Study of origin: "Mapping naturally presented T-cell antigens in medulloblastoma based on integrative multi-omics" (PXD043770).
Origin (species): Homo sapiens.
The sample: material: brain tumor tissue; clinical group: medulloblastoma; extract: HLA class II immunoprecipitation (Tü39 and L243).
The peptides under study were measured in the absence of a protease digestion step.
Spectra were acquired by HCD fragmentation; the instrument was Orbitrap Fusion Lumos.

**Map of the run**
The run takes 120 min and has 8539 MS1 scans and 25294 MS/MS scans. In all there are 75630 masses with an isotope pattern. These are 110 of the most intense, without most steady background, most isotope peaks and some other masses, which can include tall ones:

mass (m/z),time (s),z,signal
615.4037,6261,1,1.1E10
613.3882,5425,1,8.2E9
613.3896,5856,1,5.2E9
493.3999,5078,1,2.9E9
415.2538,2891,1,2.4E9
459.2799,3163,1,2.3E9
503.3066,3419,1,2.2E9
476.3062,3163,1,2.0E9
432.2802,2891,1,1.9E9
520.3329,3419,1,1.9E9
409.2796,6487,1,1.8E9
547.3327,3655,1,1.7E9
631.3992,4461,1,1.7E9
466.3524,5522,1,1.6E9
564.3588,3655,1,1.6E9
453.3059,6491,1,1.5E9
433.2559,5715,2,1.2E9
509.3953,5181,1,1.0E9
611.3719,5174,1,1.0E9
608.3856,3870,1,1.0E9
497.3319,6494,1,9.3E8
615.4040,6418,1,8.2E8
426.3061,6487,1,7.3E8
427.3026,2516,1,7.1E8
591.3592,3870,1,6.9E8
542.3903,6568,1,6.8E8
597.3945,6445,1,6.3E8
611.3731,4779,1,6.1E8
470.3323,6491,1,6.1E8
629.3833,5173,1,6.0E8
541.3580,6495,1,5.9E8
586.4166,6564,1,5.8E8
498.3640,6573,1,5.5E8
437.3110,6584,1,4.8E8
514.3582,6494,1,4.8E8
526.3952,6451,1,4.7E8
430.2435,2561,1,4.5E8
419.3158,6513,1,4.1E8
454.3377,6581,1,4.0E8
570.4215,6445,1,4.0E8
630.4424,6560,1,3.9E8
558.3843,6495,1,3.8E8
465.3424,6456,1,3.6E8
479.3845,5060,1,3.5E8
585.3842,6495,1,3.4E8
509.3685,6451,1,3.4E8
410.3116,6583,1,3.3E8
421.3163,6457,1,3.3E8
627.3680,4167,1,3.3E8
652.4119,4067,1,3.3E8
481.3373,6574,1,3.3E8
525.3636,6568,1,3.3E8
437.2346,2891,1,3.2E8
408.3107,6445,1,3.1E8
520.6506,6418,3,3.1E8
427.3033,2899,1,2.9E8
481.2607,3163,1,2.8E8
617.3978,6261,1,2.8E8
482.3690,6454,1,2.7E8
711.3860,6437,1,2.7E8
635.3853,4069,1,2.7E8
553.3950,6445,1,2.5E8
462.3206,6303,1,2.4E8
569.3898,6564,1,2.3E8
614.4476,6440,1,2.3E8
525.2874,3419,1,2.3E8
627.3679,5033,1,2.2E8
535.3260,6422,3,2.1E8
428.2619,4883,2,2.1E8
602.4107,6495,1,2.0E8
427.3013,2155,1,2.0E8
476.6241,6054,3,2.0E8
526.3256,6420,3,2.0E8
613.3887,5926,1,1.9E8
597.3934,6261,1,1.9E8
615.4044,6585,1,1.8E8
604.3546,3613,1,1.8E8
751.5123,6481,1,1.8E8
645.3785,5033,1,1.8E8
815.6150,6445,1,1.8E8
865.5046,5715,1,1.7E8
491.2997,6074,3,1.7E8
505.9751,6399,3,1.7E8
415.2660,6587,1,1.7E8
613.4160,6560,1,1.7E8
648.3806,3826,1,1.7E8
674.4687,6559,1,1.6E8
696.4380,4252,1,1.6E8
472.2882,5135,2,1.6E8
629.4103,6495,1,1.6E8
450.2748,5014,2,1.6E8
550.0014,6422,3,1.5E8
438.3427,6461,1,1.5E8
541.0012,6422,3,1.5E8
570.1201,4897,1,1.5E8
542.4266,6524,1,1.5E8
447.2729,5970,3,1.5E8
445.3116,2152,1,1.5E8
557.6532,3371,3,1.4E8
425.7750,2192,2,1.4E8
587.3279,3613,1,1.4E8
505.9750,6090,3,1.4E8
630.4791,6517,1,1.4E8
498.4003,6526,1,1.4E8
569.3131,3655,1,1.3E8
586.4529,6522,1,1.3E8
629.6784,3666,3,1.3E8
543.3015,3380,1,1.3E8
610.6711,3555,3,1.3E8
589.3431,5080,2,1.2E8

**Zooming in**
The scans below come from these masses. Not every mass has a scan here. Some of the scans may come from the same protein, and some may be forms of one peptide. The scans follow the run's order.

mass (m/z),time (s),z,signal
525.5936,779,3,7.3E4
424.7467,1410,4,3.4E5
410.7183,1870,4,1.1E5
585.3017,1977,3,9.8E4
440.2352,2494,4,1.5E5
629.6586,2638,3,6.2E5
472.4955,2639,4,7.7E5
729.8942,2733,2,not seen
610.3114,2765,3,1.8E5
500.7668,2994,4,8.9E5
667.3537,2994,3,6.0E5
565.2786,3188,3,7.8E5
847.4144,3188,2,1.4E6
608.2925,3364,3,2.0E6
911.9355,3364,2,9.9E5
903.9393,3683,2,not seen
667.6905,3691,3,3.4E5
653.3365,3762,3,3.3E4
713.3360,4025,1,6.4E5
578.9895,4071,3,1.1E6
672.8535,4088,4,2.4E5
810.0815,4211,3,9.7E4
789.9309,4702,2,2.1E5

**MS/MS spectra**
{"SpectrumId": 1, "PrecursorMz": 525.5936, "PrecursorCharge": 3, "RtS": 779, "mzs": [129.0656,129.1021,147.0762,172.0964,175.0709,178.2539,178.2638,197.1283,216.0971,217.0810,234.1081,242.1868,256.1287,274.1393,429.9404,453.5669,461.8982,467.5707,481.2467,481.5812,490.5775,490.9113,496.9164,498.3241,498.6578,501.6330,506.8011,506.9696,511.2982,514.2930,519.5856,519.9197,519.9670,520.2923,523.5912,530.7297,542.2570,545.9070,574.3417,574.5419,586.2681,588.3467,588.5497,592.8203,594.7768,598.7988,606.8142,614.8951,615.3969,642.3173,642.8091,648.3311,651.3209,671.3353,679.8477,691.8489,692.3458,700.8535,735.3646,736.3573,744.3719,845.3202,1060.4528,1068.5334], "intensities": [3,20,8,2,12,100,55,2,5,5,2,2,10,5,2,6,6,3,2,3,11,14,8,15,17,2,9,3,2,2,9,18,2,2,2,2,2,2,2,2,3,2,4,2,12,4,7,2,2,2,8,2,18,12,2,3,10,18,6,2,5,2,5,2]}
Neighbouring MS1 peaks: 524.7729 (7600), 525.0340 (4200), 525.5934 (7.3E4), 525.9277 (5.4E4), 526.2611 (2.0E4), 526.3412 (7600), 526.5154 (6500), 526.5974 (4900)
Putative peptide: SSVLKSKEESHEQS
Assignment confidence: 99%
Source protein: SPARC-like protein 1 (SPARCL1, Q14515)
Marked peaks:
147.0762: a2
175.0709: b2
216.0971: y2-H2O
217.0810: y2-NH3
234.1081: y2
256.1287: b3-H2O
274.1393: b3
467.5707: y12^3
519.5856: p-H2O^3
519.9197: p-NH3^3
530.7297: y9^2
586.2681: y10-NH3^2
594.7768: y10^2
606.8142: b11^2
642.3173: y11-H2O^2
642.8091: y11-NH3^2
651.3209: y11^2
671.3353: b12^2
691.8489: y12-H2O^2
692.3458: y12-NH3^2
700.8535: y12^2
735.3646: b13^2
744.3719: y13^2
845.3202: y7
1060.4528: y9

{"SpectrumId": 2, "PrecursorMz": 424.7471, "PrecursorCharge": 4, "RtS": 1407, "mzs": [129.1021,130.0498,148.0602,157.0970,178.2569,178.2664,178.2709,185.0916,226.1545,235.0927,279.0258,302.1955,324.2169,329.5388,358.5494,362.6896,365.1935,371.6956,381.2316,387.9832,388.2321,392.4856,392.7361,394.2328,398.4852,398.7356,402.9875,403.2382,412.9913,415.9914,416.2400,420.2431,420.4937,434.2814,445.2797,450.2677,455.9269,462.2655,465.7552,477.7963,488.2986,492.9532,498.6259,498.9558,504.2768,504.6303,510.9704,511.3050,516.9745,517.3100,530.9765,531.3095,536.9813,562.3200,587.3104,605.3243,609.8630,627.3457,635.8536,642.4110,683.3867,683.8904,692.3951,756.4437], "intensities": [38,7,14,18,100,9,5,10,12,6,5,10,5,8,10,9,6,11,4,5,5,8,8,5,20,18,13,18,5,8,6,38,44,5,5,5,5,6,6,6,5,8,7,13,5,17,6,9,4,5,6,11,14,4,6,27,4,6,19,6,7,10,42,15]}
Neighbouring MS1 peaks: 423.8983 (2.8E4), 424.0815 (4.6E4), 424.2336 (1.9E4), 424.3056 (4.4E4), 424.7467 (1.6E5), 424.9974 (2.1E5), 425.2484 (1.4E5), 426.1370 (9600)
Putative peptide: SPKIFRPKHTRISE
Assignment confidence: 99%
Source protein: Insulin-like growth factor-binding protein 5 (IGFBP5, P24593)
Marked peaks:
130.0498: y1-H2O
148.0602: y1
157.0970: b3^2
185.0916: b2
226.1545: internal PK
235.0927: y2
362.6896: y6-H2O^2
371.6956: y6^2
402.9875: y13^4
403.2382: y13^4 M+1
420.2431: p-H2O^4
420.4937: p-NH3^4
450.2677: b11^3
477.7963: b8^2
504.2768: y4
504.6303: y12^3
516.9745: b13^3
517.3100: b13^3 M+1
536.9813: y13^3
562.3200: y9^2
587.3104: y5-H2O
605.3243: y5
627.3457: y10-NH3^2
635.8536: y10^2
642.4110: internal PKIFR
683.3867: y11-H2O^2
683.8904: y11-H2O^2 M+1
692.3951: y11^2
756.4437: y12^2

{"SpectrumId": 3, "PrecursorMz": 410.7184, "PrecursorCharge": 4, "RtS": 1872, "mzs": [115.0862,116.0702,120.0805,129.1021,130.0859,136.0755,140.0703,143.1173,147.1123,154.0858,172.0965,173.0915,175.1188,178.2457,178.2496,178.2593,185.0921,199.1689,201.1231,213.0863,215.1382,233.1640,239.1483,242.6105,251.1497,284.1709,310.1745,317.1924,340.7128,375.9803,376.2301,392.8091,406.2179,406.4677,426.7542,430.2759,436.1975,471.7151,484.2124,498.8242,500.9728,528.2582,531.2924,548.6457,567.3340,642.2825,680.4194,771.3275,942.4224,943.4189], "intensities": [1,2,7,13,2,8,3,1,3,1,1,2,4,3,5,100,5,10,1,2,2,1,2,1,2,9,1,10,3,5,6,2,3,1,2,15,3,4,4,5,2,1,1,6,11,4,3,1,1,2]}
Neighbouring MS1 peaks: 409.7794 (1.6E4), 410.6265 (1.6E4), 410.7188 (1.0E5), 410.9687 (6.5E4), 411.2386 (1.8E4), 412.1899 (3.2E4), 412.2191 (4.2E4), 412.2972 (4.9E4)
Putative peptide: QTDRTGETALHLAAR
Assignment confidence: 99%
Source protein: Neurogenic locus notch homolog protein 1 (NOTCH1, P46531)
Marked peaks:
175.1188: y1
213.0863: b2-NH3
242.6105: b4-NH3^2
284.1709: y5^2
317.1924: y3
340.7128: y6^2
376.2301: y7^2
406.2179: p-H2O^4
406.4677: p-H2O^4 M+1
426.7542: y8^2
430.2759: y4
436.1975: b8-H2O^2
471.7151: b9-H2O^2
484.2124: b4-NH3
528.2582: b10-H2O^2
567.3340: y5
642.2825: b6-NH3
680.4194: y6
771.3275: b7-NH3
942.4224: b9-H2O

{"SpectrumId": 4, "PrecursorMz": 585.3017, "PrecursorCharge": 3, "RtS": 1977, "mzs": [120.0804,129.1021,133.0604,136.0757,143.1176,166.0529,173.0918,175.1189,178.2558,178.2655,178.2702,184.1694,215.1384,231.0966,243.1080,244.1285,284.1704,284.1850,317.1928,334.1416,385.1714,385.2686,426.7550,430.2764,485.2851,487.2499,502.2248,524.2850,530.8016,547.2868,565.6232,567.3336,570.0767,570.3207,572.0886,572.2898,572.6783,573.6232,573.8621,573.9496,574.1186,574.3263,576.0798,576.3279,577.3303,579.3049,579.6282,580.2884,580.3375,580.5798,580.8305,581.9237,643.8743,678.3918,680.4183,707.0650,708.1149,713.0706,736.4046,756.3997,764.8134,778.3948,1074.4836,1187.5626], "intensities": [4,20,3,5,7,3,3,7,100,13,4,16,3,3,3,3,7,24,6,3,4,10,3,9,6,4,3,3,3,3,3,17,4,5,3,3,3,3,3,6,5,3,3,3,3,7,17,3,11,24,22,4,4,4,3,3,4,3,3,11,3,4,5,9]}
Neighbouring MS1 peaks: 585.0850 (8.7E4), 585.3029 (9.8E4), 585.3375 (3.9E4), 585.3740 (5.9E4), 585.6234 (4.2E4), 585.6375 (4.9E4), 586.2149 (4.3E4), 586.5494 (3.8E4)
Compared with scan 3, this peptide measures about 114.04 Da heavier. Recurring here: that scan's y1, y3, y4, y5, y5^2, y6 and y8^2.
Putative peptide: NQTDRTGETALHLAAR
Assignment confidence: 99%
Source protein: Neurogenic locus notch homolog protein 1 (NOTCH1, P46531)
Marked peaks:
175.1189: y1
243.1080: b2
284.1704: y5^2
317.1928: y3
426.7550: y8^2
430.2764: y4
502.2248: b9^2
547.2868: y15^3
567.3336: y5
579.6282: p-NH3^3
680.4183: y6
756.3997: y14^2
1074.4836: b10
1187.5626: b11

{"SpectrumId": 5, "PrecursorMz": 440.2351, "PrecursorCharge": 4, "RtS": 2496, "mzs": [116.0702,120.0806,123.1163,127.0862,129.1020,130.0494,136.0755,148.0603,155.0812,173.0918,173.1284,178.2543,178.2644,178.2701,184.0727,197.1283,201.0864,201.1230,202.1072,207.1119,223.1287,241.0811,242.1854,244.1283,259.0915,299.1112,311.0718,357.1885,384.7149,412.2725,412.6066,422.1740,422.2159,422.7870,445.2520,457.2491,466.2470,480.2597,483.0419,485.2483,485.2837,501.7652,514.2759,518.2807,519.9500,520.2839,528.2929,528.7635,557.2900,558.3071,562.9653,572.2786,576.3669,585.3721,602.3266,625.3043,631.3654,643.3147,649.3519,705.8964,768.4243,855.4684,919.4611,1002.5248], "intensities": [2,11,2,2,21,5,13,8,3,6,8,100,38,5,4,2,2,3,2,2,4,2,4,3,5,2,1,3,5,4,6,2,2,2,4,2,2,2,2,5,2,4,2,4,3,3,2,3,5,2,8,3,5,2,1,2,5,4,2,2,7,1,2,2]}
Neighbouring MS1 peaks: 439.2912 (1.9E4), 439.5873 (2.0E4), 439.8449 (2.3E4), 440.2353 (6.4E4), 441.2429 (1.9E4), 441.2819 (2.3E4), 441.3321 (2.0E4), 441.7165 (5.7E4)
Putative peptide: AERAQSIAYHLKIEE
Assignment confidence: 99%
Source protein: SPARC-like protein 1 (SPARCL1, Q14515)
Marked peaks:
130.0494: y1-H2O
136.0755: imm. Y
148.0603: y1
173.0918: a2
201.0864: b2
259.0915: y2-H2O
357.1885: b3
384.7149: y6^2
466.2470: y7^2
485.2483: internal ERAQ
501.7652: y8^2
518.2807: y4
519.9500: y13^3
520.2839: y13^3 M+1
558.3071: y9^2
562.9653: y14^3
625.3043: b6-H2O
631.3654: y5
643.3147: b6
768.4243: y6
1002.5248: y8

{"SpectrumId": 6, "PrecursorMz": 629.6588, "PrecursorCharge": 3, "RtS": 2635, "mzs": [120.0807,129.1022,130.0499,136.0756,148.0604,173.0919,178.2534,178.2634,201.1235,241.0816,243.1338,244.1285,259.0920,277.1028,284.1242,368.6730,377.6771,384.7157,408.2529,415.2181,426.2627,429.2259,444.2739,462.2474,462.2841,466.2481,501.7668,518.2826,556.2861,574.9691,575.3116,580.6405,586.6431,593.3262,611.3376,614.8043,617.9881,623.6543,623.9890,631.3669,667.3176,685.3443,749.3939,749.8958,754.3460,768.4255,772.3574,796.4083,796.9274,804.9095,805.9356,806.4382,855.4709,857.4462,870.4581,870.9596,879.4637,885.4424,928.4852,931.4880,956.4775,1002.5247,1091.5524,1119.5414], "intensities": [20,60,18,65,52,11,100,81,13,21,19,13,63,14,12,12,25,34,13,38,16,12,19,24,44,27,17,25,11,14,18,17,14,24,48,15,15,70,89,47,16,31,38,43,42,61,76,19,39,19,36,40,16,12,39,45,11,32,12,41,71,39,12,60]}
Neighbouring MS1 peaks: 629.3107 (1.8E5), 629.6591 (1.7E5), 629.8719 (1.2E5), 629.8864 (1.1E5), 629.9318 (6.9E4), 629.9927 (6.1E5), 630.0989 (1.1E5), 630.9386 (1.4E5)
Compared with scan 5, the neutral mass is about 129.04 Da heavier. Recurring here: scan 5's y1, y4, y5, y6, y6^2, y7^2, y8 and y8^2. Shifted by that mass: that scan's b6 to 772.3574 (b7 here).
Putative peptide: EAERAQSIAYHLKIEE
Assignment confidence: 99%
Source protein: SPARC-like protein 1 (SPARCL1, Q14515)
Marked peaks:
130.0499: y1-H2O
136.0756: imm. Y
148.0604: y1
173.0919: a2
201.1235: internal SI
243.1338: internal IE
259.0920: y2-H2O
277.1028: y2
377.6771: b7-H2O^2
384.7157: y6^2
466.2481: y7^2
501.7668: y8^2
518.2826: y4
586.6431: y15^3
623.6543: p-H2O^3
623.9890: p-NH3^3
631.3669: y5
667.3176: b6-H2O
685.3443: b12^2
749.3939: b13^2
749.8958: b13^2 M+1
754.3460: b7-H2O
768.4255: y6
772.3574: b7
796.9274: b14-H2O^2
805.9356: b14^2
806.4382: b14^2 M+1
857.4462: a8
870.4581: b15^2
870.9596: b15^2 M+1
879.4637: y15^2
885.4424: b8
928.4852: a9
931.4880: y7
956.4775: b9
1002.5247: y8
1091.5524: a10
1119.5414: b10

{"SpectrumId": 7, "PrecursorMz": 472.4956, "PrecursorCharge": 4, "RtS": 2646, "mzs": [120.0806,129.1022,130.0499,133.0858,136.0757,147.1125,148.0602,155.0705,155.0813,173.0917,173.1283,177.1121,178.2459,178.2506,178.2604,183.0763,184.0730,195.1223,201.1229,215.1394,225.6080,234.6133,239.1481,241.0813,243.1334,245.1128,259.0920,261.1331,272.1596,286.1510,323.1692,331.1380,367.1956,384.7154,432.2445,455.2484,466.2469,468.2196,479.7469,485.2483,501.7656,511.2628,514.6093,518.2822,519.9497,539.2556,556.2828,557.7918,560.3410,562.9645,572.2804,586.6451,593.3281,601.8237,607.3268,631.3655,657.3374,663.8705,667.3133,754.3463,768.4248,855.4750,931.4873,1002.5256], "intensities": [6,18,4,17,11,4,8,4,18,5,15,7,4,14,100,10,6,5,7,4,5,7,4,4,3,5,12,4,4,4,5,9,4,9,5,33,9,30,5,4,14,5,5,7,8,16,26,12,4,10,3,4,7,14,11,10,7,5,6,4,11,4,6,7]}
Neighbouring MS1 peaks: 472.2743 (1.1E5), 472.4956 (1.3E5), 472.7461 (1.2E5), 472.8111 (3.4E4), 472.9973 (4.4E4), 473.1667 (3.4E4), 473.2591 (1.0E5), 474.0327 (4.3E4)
The same neutral mass as scan 6, in a different charge state and at about the same time. Shared peaks include that scan's y5, y6, y6^2, y7, y7^2, y8, y8^2 and y15^3.
Putative peptide: EAERAQSIAYHLKIEE
Assignment confidence: 99%
Source protein: SPARC-like protein 1 (SPARCL1, Q14515)
Marked peaks:
130.0499: y1-H2O
136.0757: imm. Y
148.0602: y1
173.0917: a2
183.0763: b2-H2O
234.6133: b4-H2O^2
259.0920: y2-H2O
272.1596: internal SIA
384.7154: y6^2
466.2469: y7^2
468.2196: b4-H2O
485.2483: internal ERAQ
501.7656: y8^2
518.2822: y4
519.9497: y13^3
539.2556: b5-H2O
562.9645: y14^3
586.6451: y15^3
601.8237: y10^2
631.3655: y5
657.3374: y11-NH3^2
667.3133: b6-H2O
754.3463: b7-H2O
768.4248: y6
931.4873: y7
1002.5256: y8

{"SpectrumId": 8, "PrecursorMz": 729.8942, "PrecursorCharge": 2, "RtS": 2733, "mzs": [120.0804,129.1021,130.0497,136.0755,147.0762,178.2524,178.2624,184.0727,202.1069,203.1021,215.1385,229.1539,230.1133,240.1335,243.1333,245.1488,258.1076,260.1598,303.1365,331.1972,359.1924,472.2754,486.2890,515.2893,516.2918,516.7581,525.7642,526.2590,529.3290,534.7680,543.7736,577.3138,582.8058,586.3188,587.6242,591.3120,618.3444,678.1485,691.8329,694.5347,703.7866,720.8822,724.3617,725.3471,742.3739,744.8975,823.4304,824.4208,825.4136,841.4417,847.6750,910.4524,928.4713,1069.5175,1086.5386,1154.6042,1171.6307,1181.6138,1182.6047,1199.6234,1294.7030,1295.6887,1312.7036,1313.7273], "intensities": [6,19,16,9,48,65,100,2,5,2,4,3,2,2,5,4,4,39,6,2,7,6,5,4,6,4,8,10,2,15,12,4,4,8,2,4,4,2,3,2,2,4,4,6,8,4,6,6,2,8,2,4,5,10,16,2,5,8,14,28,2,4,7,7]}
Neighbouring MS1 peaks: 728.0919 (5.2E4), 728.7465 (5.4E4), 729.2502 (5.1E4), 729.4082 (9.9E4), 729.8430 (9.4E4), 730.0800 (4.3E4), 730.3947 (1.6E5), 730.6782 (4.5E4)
Putative peptide: QEEKAGVVSTGLIQ
Assignment confidence: 99%
Source protein: HLA class II histocompatibility antigen, DR beta 3 chain (HLA-DRB3, P79483) (or a close relative)
Marked peaks:
130.0497: y1-NH3
147.0762: y1
230.1133: a2
243.1333: y2-NH3
258.1076: b2
260.1598: y2
359.1924: internal STGL
534.7680: b11-H2O^2
543.7736: b11^2
591.3120: b12-H2O^2
618.3444: y6
720.8822: p-H2O^2
724.3617: b7-H2O
725.3471: b7-NH3
742.3739: b7
823.4304: b8-H2O
824.4208: b8-NH3
841.4417: b8
910.4524: b9-H2O
928.4713: b9
1069.5175: b11-NH3
1086.5386: b11
1171.6307: a12
1181.6138: b12-H2O
1182.6047: b12-NH3
1199.6234: b12
1294.7030: b13-H2O
1295.6887: b13-NH3
1312.7036: b13

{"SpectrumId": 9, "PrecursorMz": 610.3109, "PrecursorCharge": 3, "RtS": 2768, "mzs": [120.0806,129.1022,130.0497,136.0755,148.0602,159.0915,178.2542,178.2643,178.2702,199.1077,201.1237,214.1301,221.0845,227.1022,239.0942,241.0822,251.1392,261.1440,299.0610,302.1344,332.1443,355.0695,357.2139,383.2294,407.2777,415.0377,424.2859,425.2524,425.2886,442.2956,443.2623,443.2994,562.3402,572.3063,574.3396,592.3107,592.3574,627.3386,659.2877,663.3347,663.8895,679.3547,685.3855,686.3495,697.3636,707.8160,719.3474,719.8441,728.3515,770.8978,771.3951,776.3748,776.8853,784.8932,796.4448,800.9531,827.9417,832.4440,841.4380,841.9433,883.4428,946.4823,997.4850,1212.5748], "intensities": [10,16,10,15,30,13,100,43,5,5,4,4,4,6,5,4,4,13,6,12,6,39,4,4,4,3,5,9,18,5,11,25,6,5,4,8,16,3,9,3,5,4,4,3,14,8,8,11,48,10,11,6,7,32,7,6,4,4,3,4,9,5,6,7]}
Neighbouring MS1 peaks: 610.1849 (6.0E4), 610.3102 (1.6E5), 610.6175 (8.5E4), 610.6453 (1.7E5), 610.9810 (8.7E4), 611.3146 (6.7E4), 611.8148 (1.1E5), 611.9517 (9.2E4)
Putative peptide: GRPVAESWNSQKDLLE
Assignment confidence: 99%
Source protein: HLA class II histocompatibility antigen, DR beta 3 chain (HLA-DRB3, P79483)
Marked peaks:
130.0497: y1-H2O
148.0602: y1
159.0915: imm. W
214.1301: b2
261.1440: y2
357.2139: internal KDL
679.3547: b7-H2O
697.3636: b7
719.3474: b13-H2O^2
719.8441: b13-NH3^2
728.3515: b13^2
776.3748: b14-NH3^2
784.8932: b14^2
832.4440: y7
841.4380: b15^2
841.9433: b15^2 M+1
883.4428: b8
946.4823: y8
997.4850: b9
1212.5748: b11

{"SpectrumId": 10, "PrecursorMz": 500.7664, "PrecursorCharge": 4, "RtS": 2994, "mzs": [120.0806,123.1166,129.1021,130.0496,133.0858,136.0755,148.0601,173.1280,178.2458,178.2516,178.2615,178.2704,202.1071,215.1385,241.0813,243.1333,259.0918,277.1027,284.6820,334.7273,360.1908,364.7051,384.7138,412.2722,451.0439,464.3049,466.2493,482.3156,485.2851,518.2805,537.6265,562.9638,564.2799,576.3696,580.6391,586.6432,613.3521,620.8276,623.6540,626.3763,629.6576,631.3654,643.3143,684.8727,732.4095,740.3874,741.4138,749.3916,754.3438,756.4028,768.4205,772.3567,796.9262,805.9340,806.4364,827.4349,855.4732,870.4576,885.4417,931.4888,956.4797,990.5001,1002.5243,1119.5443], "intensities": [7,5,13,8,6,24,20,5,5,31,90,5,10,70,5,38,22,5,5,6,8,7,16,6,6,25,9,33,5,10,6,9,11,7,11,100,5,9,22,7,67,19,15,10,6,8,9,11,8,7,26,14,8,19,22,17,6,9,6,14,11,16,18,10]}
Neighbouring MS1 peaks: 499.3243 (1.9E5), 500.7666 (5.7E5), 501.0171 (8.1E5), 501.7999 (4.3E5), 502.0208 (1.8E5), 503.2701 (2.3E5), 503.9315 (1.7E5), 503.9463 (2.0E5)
Against scan 6, the neutral mass is about 113.08 Da heavier. The peaks in common include that scan's y4, y5, y6, y6^2, y7, y7^2, y8 and y15^3. Shifted by that mass, divided by the ion's charge: scan 6's b7 to 885.4417 (b8 here), b13^2 to 805.9340 (b14^2 here).
Putative peptide: LEAERAQSIAYHLKIEE
Assignment confidence: 99%
Source protein: SPARC-like protein 1 (SPARCL1, Q14515)
Marked peaks:
130.0496: y1-H2O
136.0755: imm. Y
148.0601: y1
215.1385: a2
243.1333: b2
259.0918: y2-H2O
277.1027: y2
384.7138: y6^2
466.2493: y7^2
518.2805: y4
537.6265: b14^3
562.9638: y14^3
586.6432: y15^3
613.3521: y5-H2O
629.6576: y16^3
631.3654: y5
768.4205: y6
796.9262: b14-H2O^2
805.9340: b14^2
806.4364: b14^2 M+1
870.4576: y15-H2O^2
885.4417: b8
931.4888: y7
1002.5243: y8

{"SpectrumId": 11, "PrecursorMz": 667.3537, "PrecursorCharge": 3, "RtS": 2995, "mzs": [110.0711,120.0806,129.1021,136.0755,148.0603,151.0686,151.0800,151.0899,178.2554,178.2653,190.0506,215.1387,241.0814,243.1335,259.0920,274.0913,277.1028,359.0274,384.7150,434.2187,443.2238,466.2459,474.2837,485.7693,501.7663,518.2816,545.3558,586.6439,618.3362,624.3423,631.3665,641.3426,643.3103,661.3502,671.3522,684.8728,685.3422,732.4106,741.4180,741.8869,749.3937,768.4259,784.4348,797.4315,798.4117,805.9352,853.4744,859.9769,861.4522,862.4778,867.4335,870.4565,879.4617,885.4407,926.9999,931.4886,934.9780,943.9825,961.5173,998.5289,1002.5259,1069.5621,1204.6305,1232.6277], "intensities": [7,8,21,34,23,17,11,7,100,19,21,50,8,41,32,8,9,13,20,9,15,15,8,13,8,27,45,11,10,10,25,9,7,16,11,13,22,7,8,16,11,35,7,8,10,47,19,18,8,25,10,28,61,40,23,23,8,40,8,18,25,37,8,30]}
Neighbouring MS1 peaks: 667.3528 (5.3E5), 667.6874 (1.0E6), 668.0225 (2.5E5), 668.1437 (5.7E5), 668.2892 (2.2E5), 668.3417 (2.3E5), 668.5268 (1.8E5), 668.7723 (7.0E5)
The same neutral mass as scan 10, in a different charge state and at about the same time. Shared peaks include that scan's y4, y5, y6, y6^2, y7, y7^2, y8 and y15^3.
Putative peptide: LEAERAQSIAYHLKIEE
Assignment confidence: 99%
Source protein: SPARC-like protein 1 (SPARCL1, Q14515)
Marked peaks:
110.0711: imm. H
136.0755: imm. Y
148.0603: y1
215.1387: a2
243.1335: b2
259.0920: y2-H2O
277.1028: y2
384.7150: y6^2
434.2187: b8-H2O^2
443.2238: b8^2
466.2459: y7^2
501.7663: y8^2
518.2816: y4
586.6439: y15^3
631.3665: y5
661.3502: p-H2O^3
685.3422: b12^2
741.8869: b13^2
768.4259: y6
798.4117: b7
805.9352: b14^2
853.4744: b15-H2O^2
862.4778: b15^2
867.4335: b8-H2O
870.4565: y15-H2O^2
879.4617: y15^2
885.4407: b8
926.9999: b16^2
931.4886: y7
934.9780: y16-H2O^2
943.9825: y16^2
998.5289: b9
1002.5259: y8
1069.5621: b10
1204.6305: a11
1232.6277: b11

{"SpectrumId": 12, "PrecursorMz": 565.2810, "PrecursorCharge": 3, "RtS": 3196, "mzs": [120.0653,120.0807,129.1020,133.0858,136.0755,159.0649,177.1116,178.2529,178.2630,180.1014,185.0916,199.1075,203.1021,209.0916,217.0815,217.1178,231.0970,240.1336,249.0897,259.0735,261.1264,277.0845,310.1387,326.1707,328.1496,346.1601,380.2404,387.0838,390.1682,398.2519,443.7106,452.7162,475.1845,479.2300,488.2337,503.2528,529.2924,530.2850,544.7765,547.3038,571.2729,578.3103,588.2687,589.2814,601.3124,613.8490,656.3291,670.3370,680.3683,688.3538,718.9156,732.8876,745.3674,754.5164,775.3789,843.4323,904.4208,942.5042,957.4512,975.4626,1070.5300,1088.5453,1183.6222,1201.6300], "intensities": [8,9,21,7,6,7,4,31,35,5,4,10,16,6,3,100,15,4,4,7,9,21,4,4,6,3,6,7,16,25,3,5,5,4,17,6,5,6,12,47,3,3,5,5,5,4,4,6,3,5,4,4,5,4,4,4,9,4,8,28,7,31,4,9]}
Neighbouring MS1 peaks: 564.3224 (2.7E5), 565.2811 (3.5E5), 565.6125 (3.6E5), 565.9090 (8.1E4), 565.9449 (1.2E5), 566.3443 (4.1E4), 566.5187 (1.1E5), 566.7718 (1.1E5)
Putative peptide: TEEKTVSEALLM[Oxidation]EPT
Assignment confidence: 99%
Source protein: SPARC-like protein 1 (SPARCL1, Q14515)
Marked peaks:
120.0653: y1
199.1075: y2-H2O
203.1021: a2
217.0815: internal SE
217.1178: y2
231.0970: b2
249.0897: internal M[Oxidation]E-CO
259.0735: internal M[Oxidation]E-H2O
261.1264: internal LM[Oxidation]
277.0845: internal M[Oxidation]E
328.1496: y3-H2O
346.1601: y3
390.1682: internal LM[Oxidation]E
443.7106: b8-H2O^2
452.7162: b8^2
475.1845: y4-H2O
479.2300: b9-H2O^2
488.2337: b4
503.2528: internal LLM[Oxidation]E
544.7765: b10^2
571.2729: b5-H2O
588.2687: y5-H2O
589.2814: b5
601.3124: b11^2
670.3370: b6-H2O
688.3538: b6
775.3789: b7
904.4208: b8
957.4512: b9-H2O
975.4626: b9
1070.5300: b10-H2O
1088.5453: b10
1183.6222: b11-H2O
1201.6300: b11

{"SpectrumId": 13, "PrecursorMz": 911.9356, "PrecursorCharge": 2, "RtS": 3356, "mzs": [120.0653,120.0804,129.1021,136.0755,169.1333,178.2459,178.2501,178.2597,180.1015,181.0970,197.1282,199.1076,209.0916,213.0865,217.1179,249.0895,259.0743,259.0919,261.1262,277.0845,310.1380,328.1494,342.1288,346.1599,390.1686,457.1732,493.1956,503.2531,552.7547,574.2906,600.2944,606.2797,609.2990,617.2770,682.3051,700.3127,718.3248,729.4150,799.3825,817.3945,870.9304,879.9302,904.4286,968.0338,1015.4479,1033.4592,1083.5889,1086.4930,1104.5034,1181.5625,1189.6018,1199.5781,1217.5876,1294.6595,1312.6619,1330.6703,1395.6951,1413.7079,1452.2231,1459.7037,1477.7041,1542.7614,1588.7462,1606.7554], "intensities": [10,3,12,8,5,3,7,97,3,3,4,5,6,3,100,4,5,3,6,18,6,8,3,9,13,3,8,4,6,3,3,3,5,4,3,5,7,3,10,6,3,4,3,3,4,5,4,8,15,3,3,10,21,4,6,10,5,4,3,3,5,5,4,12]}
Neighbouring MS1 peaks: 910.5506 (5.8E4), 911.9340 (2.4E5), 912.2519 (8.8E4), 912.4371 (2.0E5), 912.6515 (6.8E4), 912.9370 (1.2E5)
Relative to scan 12, this peptide measures about 129.04 Da heavier. The peaks in common include that scan's y1, y2 and y3. Shifted by that mass: that scan's b4 to 617.2770 (b5 here), b5 to 718.3248 (b6 here), b6 to 817.3945 (b7 here), b7 to 904.4286 (b8 here), b8 to 1033.4592 (b9 here).
Putative peptide: ETEEKTVSEALLM[Oxidation]EPT
Assignment confidence: 99%
Source protein: SPARC-like protein 1 (SPARCL1, Q14515)
Marked peaks:
120.0653: y1
199.1076: y2-H2O
213.0865: b2-H2O
217.1179: y2
249.0895: internal M[Oxidation]E-CO
259.0743: internal M[Oxidation]E-H2O
259.0919: internal EE
261.1262: internal LM[Oxidation]
277.0845: internal M[Oxidation]E
328.1494: y3-H2O
342.1288: b3-H2O
346.1599: y3
390.1686: internal LM[Oxidation]E
493.1956: y4
503.2531: internal LLM[Oxidation]E
552.7547: b10^2
600.2944: b11-H2O^2
606.2797: y5
609.2990: b11^2
617.2770: b5
700.3127: b6-H2O
718.3248: b6
799.3825: b7-H2O
817.3945: b7
879.9302: p-CH4SO^2
904.4286: b8
1015.4479: b9-H2O
1033.4592: b9
1086.4930: b10-H2O
1104.5034: b10
1199.5781: b11-H2O
1217.5876: b11
1312.6619: b12-H2O
1330.6703: b12
1413.7079: b13-CH4SO
1459.7037: b13-H2O
1477.7041: b13
1588.7462: b14-H2O
1606.7554: b14

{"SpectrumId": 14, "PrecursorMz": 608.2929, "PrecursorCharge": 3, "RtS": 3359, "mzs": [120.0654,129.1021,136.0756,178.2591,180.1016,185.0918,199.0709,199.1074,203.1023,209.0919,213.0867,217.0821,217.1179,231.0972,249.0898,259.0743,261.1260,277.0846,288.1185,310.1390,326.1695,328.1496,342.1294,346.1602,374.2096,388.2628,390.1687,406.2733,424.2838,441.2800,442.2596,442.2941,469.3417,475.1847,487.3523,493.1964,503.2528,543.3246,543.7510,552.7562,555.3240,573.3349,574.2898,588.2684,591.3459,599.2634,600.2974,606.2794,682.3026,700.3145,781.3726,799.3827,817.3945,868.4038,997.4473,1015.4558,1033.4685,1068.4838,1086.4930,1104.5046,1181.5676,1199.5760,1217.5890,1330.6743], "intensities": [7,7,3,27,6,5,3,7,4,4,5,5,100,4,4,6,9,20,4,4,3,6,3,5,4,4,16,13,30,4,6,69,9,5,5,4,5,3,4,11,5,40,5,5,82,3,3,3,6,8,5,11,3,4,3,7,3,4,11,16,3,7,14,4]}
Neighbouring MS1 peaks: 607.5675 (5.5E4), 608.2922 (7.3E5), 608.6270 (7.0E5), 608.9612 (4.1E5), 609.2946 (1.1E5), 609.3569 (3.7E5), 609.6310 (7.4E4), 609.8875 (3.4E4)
The same neutral mass as scan 13, in a different charge state and at about the same time. Recurring here: that scan's b10^2, b11, b12, y1, y2, y3, y4 and y5.
Putative peptide: ETEEKTVSEALLM[Oxidation]EPT
Assignment confidence: 99%
Source protein: SPARC-like protein 1 (SPARCL1, Q14515)
Marked peaks:
120.0654: y1
199.1074: y2-H2O
203.1023: a2
213.0867: b2-H2O
217.1179: y2
231.0972: b2
288.1185: internal SEA
328.1496: y3-H2O
342.1294: b3-H2O
346.1602: y3
374.2096: internal LLM[Oxidation]
390.1687: internal LM[Oxidation]E
475.1847: y4-H2O
493.1964: y4
503.2528: internal LLM[Oxidation]E
543.7510: b10-H2O^2
552.7562: b10^2
588.2684: y5-H2O
599.2634: b5-H2O
600.2974: b11-H2O^2
606.2794: y5
700.3145: b6-H2O
799.3827: b7-H2O
817.3945: b7
1015.4558: b9-H2O
1033.4685: b9
1086.4930: b10-H2O
1104.5046: b10
1199.5760: b11-H2O
1217.5890: b11
1330.6743: b12

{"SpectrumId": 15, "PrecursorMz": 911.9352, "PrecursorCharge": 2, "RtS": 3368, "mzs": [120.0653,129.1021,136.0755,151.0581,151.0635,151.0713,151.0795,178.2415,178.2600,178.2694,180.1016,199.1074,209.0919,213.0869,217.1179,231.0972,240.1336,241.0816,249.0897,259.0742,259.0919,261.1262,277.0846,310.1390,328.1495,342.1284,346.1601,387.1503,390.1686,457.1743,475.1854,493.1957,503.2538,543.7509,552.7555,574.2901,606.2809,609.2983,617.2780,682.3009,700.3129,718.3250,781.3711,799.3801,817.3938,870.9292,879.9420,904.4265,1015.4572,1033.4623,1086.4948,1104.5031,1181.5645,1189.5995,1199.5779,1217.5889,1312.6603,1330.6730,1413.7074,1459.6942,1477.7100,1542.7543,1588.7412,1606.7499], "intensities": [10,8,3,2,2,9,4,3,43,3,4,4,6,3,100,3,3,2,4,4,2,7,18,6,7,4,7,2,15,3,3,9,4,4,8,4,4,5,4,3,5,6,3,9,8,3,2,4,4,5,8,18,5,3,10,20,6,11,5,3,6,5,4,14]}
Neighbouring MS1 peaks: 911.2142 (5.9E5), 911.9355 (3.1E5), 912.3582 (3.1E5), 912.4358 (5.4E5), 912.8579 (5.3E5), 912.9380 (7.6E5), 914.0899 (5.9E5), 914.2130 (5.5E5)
The same precursor as scan 13 and at about the same time. Shared peaks include that scan's b12, b13, b14, y1, y2, y3, y4 and y5.
Putative peptide: ETEEKTVSEALLM[Oxidation]EPT
Assignment confidence: 99%
Source protein: SPARC-like protein 1 (SPARCL1, Q14515)
Marked peaks:
120.0653: y1
199.1074: y2-H2O
213.0869: b2-H2O
217.1179: y2
231.0972: b2
241.0816: internal EE-H2O
249.0897: internal M[Oxidation]E-CO
259.0742: internal M[Oxidation]E-H2O
259.0919: internal EE
261.1262: internal LM[Oxidation]
277.0846: internal M[Oxidation]E
328.1495: y3-H2O
342.1284: b3-H2O
346.1601: y3
390.1686: internal LM[Oxidation]E
475.1854: y4-H2O
493.1957: y4
503.2538: internal LLM[Oxidation]E
543.7509: b10-H2O^2
552.7555: b10^2
606.2809: y5
609.2983: b11^2
617.2780: b5
700.3129: b6-H2O
718.3250: b6
799.3801: b7-H2O
817.3938: b7
904.4265: b8
1015.4572: b9-H2O
1033.4623: b9
1086.4948: b10-H2O
1104.5031: b10
1189.5995: a11
1199.5779: b11-H2O
1217.5889: b11
1312.6603: b12-H2O
1330.6730: b12
1413.7074: b13-CH4SO
1459.6942: b13-H2O
1477.7100: b13
1542.7543: b14-CH4SO
1588.7412: b14-H2O
1606.7499: b14

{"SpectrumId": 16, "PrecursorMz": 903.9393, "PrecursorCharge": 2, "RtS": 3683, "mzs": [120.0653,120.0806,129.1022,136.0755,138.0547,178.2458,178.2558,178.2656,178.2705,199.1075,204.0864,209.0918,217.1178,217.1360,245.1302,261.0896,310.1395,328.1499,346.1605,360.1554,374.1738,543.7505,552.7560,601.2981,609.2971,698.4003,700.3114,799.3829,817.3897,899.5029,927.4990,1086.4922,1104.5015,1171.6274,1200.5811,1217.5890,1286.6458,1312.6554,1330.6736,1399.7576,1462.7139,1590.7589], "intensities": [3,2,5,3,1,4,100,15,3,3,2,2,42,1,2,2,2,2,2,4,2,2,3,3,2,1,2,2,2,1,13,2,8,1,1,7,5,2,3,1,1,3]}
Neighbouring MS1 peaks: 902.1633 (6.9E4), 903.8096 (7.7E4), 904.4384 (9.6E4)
Compared with scan 15, this peptide measures about 15.99 Da lighter. The peaks in common include that scan's b10, b10^2, b11, b11^2, b12, y1, y2 and y3. Moved by the same mass: that scan's b14 to 1590.7589.
Putative peptide: ETEEKTVSEALLMEPT
Assignment confidence: 90%
Source protein: SPARC-like protein 1 (SPARCL1, Q14515)
Marked peaks:
120.0653: y1
199.1075: y2-H2O
217.1178: y2
328.1499: y3-H2O
346.1605: y3
374.1738: internal LME
543.7505: b10-H2O^2
552.7560: b10^2
609.2971: b11^2
700.3114: b6-H2O
799.3829: b7-H2O
817.3897: b7
1086.4922: b10-H2O
1104.5015: b10
1217.5890: b11
1312.6554: b12-H2O
1330.6736: b12
1590.7589: b14

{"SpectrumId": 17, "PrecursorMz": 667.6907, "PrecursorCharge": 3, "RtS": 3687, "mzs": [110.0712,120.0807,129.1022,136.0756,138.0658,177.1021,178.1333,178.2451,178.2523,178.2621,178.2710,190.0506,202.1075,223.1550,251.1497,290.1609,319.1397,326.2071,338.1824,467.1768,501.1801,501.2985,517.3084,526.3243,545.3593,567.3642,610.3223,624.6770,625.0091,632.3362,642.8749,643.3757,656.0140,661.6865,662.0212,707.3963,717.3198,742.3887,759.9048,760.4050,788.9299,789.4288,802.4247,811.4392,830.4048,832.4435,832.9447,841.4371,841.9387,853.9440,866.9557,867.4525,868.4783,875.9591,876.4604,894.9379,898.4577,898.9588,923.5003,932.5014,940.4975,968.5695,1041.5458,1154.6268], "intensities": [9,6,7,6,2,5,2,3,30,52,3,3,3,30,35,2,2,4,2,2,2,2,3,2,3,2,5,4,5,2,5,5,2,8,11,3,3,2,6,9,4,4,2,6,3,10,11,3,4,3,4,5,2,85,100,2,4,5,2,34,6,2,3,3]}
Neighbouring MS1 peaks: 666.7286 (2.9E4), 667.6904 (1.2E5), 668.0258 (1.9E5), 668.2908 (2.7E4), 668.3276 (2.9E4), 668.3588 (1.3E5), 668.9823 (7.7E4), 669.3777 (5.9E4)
Putative peptide: HLSSYEIITPWRLTRE
Assignment confidence: 99%
Source protein: Disintegrin and metalloproteinase domain-containing protein 9 (ADAM9, Q13443)
Marked peaks:
110.0712: imm. H
136.0756: imm. Y
223.1550: a2
251.1497: b2
338.1824: b3
467.1768: internal SSYE
642.8749: y10^2
643.3757: y10^2 M+1
661.6865: p-H2O^3
662.0212: p-NH3^3
707.3963: y11^2
717.3198: b6
742.3887: b12^2
788.9299: y12^2
789.4288: y12^2 M+1
830.4048: b7
832.4435: y13^2
832.9447: y13^2 M+1
866.9557: y14-H2O^2
867.4525: y14-NH3^2
875.9591: y14^2
876.4604: y14^2 M+1
923.5003: y15-H2O^2
932.5014: y15^2
940.4975: y7-NH3
1041.5458: y8-NH3
1154.6268: y9-NH3

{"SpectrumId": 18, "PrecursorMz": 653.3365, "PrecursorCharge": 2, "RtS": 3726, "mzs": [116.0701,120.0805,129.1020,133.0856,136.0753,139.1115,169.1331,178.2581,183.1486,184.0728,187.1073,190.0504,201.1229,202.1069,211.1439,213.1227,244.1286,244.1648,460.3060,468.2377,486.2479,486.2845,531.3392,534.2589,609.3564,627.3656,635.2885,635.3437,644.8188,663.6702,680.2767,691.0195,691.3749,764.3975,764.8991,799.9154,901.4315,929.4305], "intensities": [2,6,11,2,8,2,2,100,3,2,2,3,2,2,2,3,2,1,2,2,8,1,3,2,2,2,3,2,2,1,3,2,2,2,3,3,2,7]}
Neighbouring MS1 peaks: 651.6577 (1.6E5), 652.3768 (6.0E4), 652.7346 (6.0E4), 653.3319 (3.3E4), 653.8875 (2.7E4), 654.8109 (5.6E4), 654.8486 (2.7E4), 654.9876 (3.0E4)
Putative peptide: unknown

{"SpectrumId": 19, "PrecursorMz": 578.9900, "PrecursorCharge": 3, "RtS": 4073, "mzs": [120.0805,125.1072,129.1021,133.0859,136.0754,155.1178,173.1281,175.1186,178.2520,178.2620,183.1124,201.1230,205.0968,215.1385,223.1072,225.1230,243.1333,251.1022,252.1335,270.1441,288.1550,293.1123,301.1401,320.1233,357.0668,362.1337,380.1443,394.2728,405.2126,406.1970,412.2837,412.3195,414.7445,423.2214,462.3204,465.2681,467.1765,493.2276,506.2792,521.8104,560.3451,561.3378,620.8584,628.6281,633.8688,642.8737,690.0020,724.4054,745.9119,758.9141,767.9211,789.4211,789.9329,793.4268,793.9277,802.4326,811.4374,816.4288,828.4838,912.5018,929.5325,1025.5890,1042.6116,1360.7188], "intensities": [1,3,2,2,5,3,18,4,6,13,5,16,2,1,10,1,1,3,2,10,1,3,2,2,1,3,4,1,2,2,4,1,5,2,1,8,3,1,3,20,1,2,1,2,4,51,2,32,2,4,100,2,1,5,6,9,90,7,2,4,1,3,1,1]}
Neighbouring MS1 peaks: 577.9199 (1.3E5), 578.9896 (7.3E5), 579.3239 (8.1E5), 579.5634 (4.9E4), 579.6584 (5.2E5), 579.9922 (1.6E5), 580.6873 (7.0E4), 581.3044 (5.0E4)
Putative peptide: LSSYEIITPWRLTR
Assignment confidence: 99%
Source protein: Disintegrin and metalloproteinase domain-containing protein 9 (ADAM9, Q13443)
Marked peaks:
136.0754: imm. Y
173.1281: a2
175.1186: y1
183.1124: b2-H2O
201.1230: b2
215.1385: internal IT
223.1072: internal SY-CO
225.1230: internal EI-H2O
243.1333: internal EI
251.1022: internal SY
270.1441: b3-H2O
288.1550: b3
293.1123: internal YE
362.1337: internal SYE-H2O
380.1443: internal SYE
406.1970: internal YEI
414.7445: y6^2
465.2681: y7^2
467.1765: internal SSYE
493.2276: internal SYEI
521.8104: y8^2
633.8688: y10-H2O^2
642.8737: y10^2
724.4054: y11^2
758.9141: y12-H2O^2
767.9211: y12^2
802.4326: y13-H2O^2
811.4374: y13^2
828.4838: y6
912.5018: y7-NH3
929.5325: y7
1025.5890: y8-NH3
1042.6116: y8

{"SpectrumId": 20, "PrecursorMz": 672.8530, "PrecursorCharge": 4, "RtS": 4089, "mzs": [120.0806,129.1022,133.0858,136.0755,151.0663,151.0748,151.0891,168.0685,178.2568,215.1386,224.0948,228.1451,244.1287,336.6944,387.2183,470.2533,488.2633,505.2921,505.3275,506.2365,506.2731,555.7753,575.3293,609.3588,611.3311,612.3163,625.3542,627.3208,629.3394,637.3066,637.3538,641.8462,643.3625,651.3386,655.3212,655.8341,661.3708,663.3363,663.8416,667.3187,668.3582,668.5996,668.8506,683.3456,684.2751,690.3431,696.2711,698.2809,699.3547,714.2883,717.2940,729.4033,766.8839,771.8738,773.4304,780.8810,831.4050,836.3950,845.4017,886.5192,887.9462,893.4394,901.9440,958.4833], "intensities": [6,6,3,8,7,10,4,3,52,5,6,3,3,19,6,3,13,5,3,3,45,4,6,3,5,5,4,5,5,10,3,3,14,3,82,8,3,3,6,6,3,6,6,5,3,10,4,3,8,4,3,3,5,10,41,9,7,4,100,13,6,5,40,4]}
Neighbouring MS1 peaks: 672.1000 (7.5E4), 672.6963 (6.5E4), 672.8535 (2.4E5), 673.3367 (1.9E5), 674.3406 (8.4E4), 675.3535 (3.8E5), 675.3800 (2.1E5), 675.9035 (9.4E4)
Putative peptide: ARPGFQQTSHLSSYEIITPWRLT
Assignment confidence: 99%
Source protein: Disintegrin and metalloproteinase domain-containing protein 9 (ADAM9, Q13443)
Marked peaks:
120.0806: imm. F
136.0755: imm. Y
215.1386: y2-H2O
228.1451: b2
336.6944: y5^2
387.2183: y6^2
555.7753: b10^2
575.3293: y4
612.3163: b11^2
637.3538: y10-H2O^2
655.8341: b12^2
668.5996: p-NH3^4
668.8506: p-NH3^4 M+1
690.3431: b13-H2O^2
699.3547: b13^2
771.8738: b14-H2O^2
773.4304: y6
780.8810: b14^2
836.3950: b15-H2O^2
845.4017: b15^2
886.5192: y7
901.9440: b16^2
958.4833: b17^2

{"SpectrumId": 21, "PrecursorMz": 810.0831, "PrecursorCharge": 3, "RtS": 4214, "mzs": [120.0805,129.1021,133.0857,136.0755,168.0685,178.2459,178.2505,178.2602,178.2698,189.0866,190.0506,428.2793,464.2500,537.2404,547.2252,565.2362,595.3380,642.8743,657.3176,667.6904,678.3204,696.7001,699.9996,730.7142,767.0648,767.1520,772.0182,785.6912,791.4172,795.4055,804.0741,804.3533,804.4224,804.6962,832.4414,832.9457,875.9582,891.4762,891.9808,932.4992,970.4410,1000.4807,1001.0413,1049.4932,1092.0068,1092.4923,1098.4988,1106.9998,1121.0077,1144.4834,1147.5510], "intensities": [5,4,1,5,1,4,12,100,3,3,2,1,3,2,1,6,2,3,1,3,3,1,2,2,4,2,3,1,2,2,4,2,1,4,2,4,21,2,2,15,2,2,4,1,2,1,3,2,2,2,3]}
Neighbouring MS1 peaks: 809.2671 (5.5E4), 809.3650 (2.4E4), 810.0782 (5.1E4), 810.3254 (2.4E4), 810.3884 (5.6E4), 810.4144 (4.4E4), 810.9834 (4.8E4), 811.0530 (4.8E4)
Against scan 17, the neutral mass is about 427.18 Da heavier. The peaks in common include that scan's y10^2, y13^2, y14^2 and y15^2. Shifted by that mass: scan 17's b2 to 678.3204 (b6 here), b6 to 1144.4834 (b10 here).
Putative peptide: [Gln->pyro-Glu]-QQTSHLSSYEIITPWRLTRE
Assignment confidence: 90%
Source protein: Disintegrin and metalloproteinase domain-containing protein 9 (ADAM9, Q13443)
Marked peaks:
136.0755: imm. Y
537.2404: a5
547.2252: b5-H2O
565.2362: b5
642.8743: y10^2
678.3204: b6
696.7001: y17^3
804.0741: p-H2O^3
832.4414: y13^2
832.9457: y13^2 M+1
875.9582: y14^2
932.4992: y15^2
1144.4834: b10

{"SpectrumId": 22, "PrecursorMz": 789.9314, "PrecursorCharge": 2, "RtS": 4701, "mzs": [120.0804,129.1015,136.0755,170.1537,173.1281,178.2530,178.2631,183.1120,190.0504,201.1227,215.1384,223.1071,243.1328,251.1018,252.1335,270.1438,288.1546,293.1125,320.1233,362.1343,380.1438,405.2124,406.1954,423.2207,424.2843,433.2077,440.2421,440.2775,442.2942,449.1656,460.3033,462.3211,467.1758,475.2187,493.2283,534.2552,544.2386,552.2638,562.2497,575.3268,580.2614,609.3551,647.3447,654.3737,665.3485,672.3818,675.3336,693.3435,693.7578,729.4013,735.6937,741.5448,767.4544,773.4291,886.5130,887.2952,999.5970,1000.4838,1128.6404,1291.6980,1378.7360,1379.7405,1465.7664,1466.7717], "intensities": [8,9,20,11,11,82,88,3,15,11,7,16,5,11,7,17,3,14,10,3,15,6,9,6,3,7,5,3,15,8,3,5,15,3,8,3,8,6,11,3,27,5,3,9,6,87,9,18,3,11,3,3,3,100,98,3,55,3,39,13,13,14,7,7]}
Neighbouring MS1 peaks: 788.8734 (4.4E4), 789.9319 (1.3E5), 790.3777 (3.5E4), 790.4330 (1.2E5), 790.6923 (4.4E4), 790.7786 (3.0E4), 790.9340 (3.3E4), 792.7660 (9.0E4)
Against scan 19, the neutral mass is about 156.10 Da lighter. Recurring here: scan 19's b2 and b3. Moved by the same mass: scan 19's y6 to 672.3818 (y5 here), y7 to 773.4291 (y6 here), y8 to 886.5130 (y7 here).
Putative peptide: LSSYEIITPWRLT
Assignment confidence: 99%
Source protein: Disintegrin and metalloproteinase domain-containing protein 9 (ADAM9, Q13443)
Marked peaks:
136.0755: imm. Y
173.1281: a2
183.1120: b2-H2O
201.1227: b2
215.1384: y2-H2O
223.1071: internal SY-CO
243.1328: internal EI
251.1018: internal SY
270.1438: b3-H2O
288.1546: b3
293.1125: internal YE
362.1343: internal SYE-H2O
380.1438: internal SYE
406.1954: internal YEI
433.2077: b4-H2O
440.2421: internal PWR
467.1758: internal SSYE
493.2283: internal SYEI
552.2638: a5
562.2497: b5-H2O
575.3268: y4
580.2614: b5
654.3737: y5-H2O
665.3485: b11-NH3^2
672.3818: y5
675.3336: b6-H2O
693.3435: b6
773.4291: y6
886.5130: y7
999.5970: y8
1128.6404: y9
1291.6980: y10
1378.7360: y11
1379.7405: y11 M+1
1465.7664: y12
1466.7717: y12 M+1

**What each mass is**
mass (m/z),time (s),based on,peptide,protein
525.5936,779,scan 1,SSVLKSKEESHEQS,SPARCL1
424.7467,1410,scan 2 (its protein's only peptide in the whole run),SPKIFRPKHTRISE,IGFBP5 (rests on one peptide)
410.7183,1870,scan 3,QTDRTGETALHLAAR,NOTCH1
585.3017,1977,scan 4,NQTDRTGETALHLAAR,NOTCH1
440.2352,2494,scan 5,AERAQSIAYHLKIEE,SPARCL1
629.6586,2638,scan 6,EAERAQSIAYHLKIEE,SPARCL1
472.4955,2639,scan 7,EAERAQSIAYHLKIEE,SPARCL1
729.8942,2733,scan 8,QEEKAGVVSTGLIQ,HLA-DRB3 (or a close relative)
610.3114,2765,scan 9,GRPVAESWNSQKDLLE,HLA-DRB3
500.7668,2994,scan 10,LEAERAQSIAYHLKIEE,SPARCL1
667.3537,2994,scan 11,LEAERAQSIAYHLKIEE,SPARCL1
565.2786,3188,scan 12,TEEKTVSEALLM[Oxidation]EPT,SPARCL1
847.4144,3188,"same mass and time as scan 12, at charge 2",TEEKTVSEALLM[Oxidation]EPT,SPARCL1
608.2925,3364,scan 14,ETEEKTVSEALLM[Oxidation]EPT,SPARCL1
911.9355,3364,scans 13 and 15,ETEEKTVSEALLM[Oxidation]EPT,SPARCL1
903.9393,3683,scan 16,ETEEKTVSEALLMEPT,SPARCL1
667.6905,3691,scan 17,HLSSYEIITPWRLTRE,ADAM9
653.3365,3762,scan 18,no label,-
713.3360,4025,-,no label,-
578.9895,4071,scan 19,LSSYEIITPWRLTR,ADAM9
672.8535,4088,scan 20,ARPGFQQTSHLSSYEIITPWRLT,ADAM9
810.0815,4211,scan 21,[Gln->pyro-Glu]-QQTSHLSSYEIITPWRLTRE,ADAM9
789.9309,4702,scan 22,LSSYEIITPWRLT,ADAM9

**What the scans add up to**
- Scans 1, 5, 6, 7, 10, 11, 12, 13, 14, 15 and 16: 6 peptides of SPARC-like protein 1 (SPARCL1, Q14515). These scans cover residues 71-84, 310-325 and 369-385 of its 664 residues.
- Scans 3 and 4: 2 peptides of Neurogenic locus notch homolog protein 1 (NOTCH1, P46531). These scans cover residues 1922-1937 of its 2555 residues.
- Scans 8 and 9: 2 peptides of HLA class II histocompatibility antigen, DR beta 3 chain (HLA-DRB3, P79483). These scans cover residues 83-98 and 165-178 of its 266 residues. 1 of the peptides could also come from a close relative.
- Scans 17, 19, 20, 21 and 22: 5 peptides of Disintegrin and metalloproteinase domain-containing protein 9 (ADAM9, Q13443). These scans cover residues 30-54 of its 819 residues.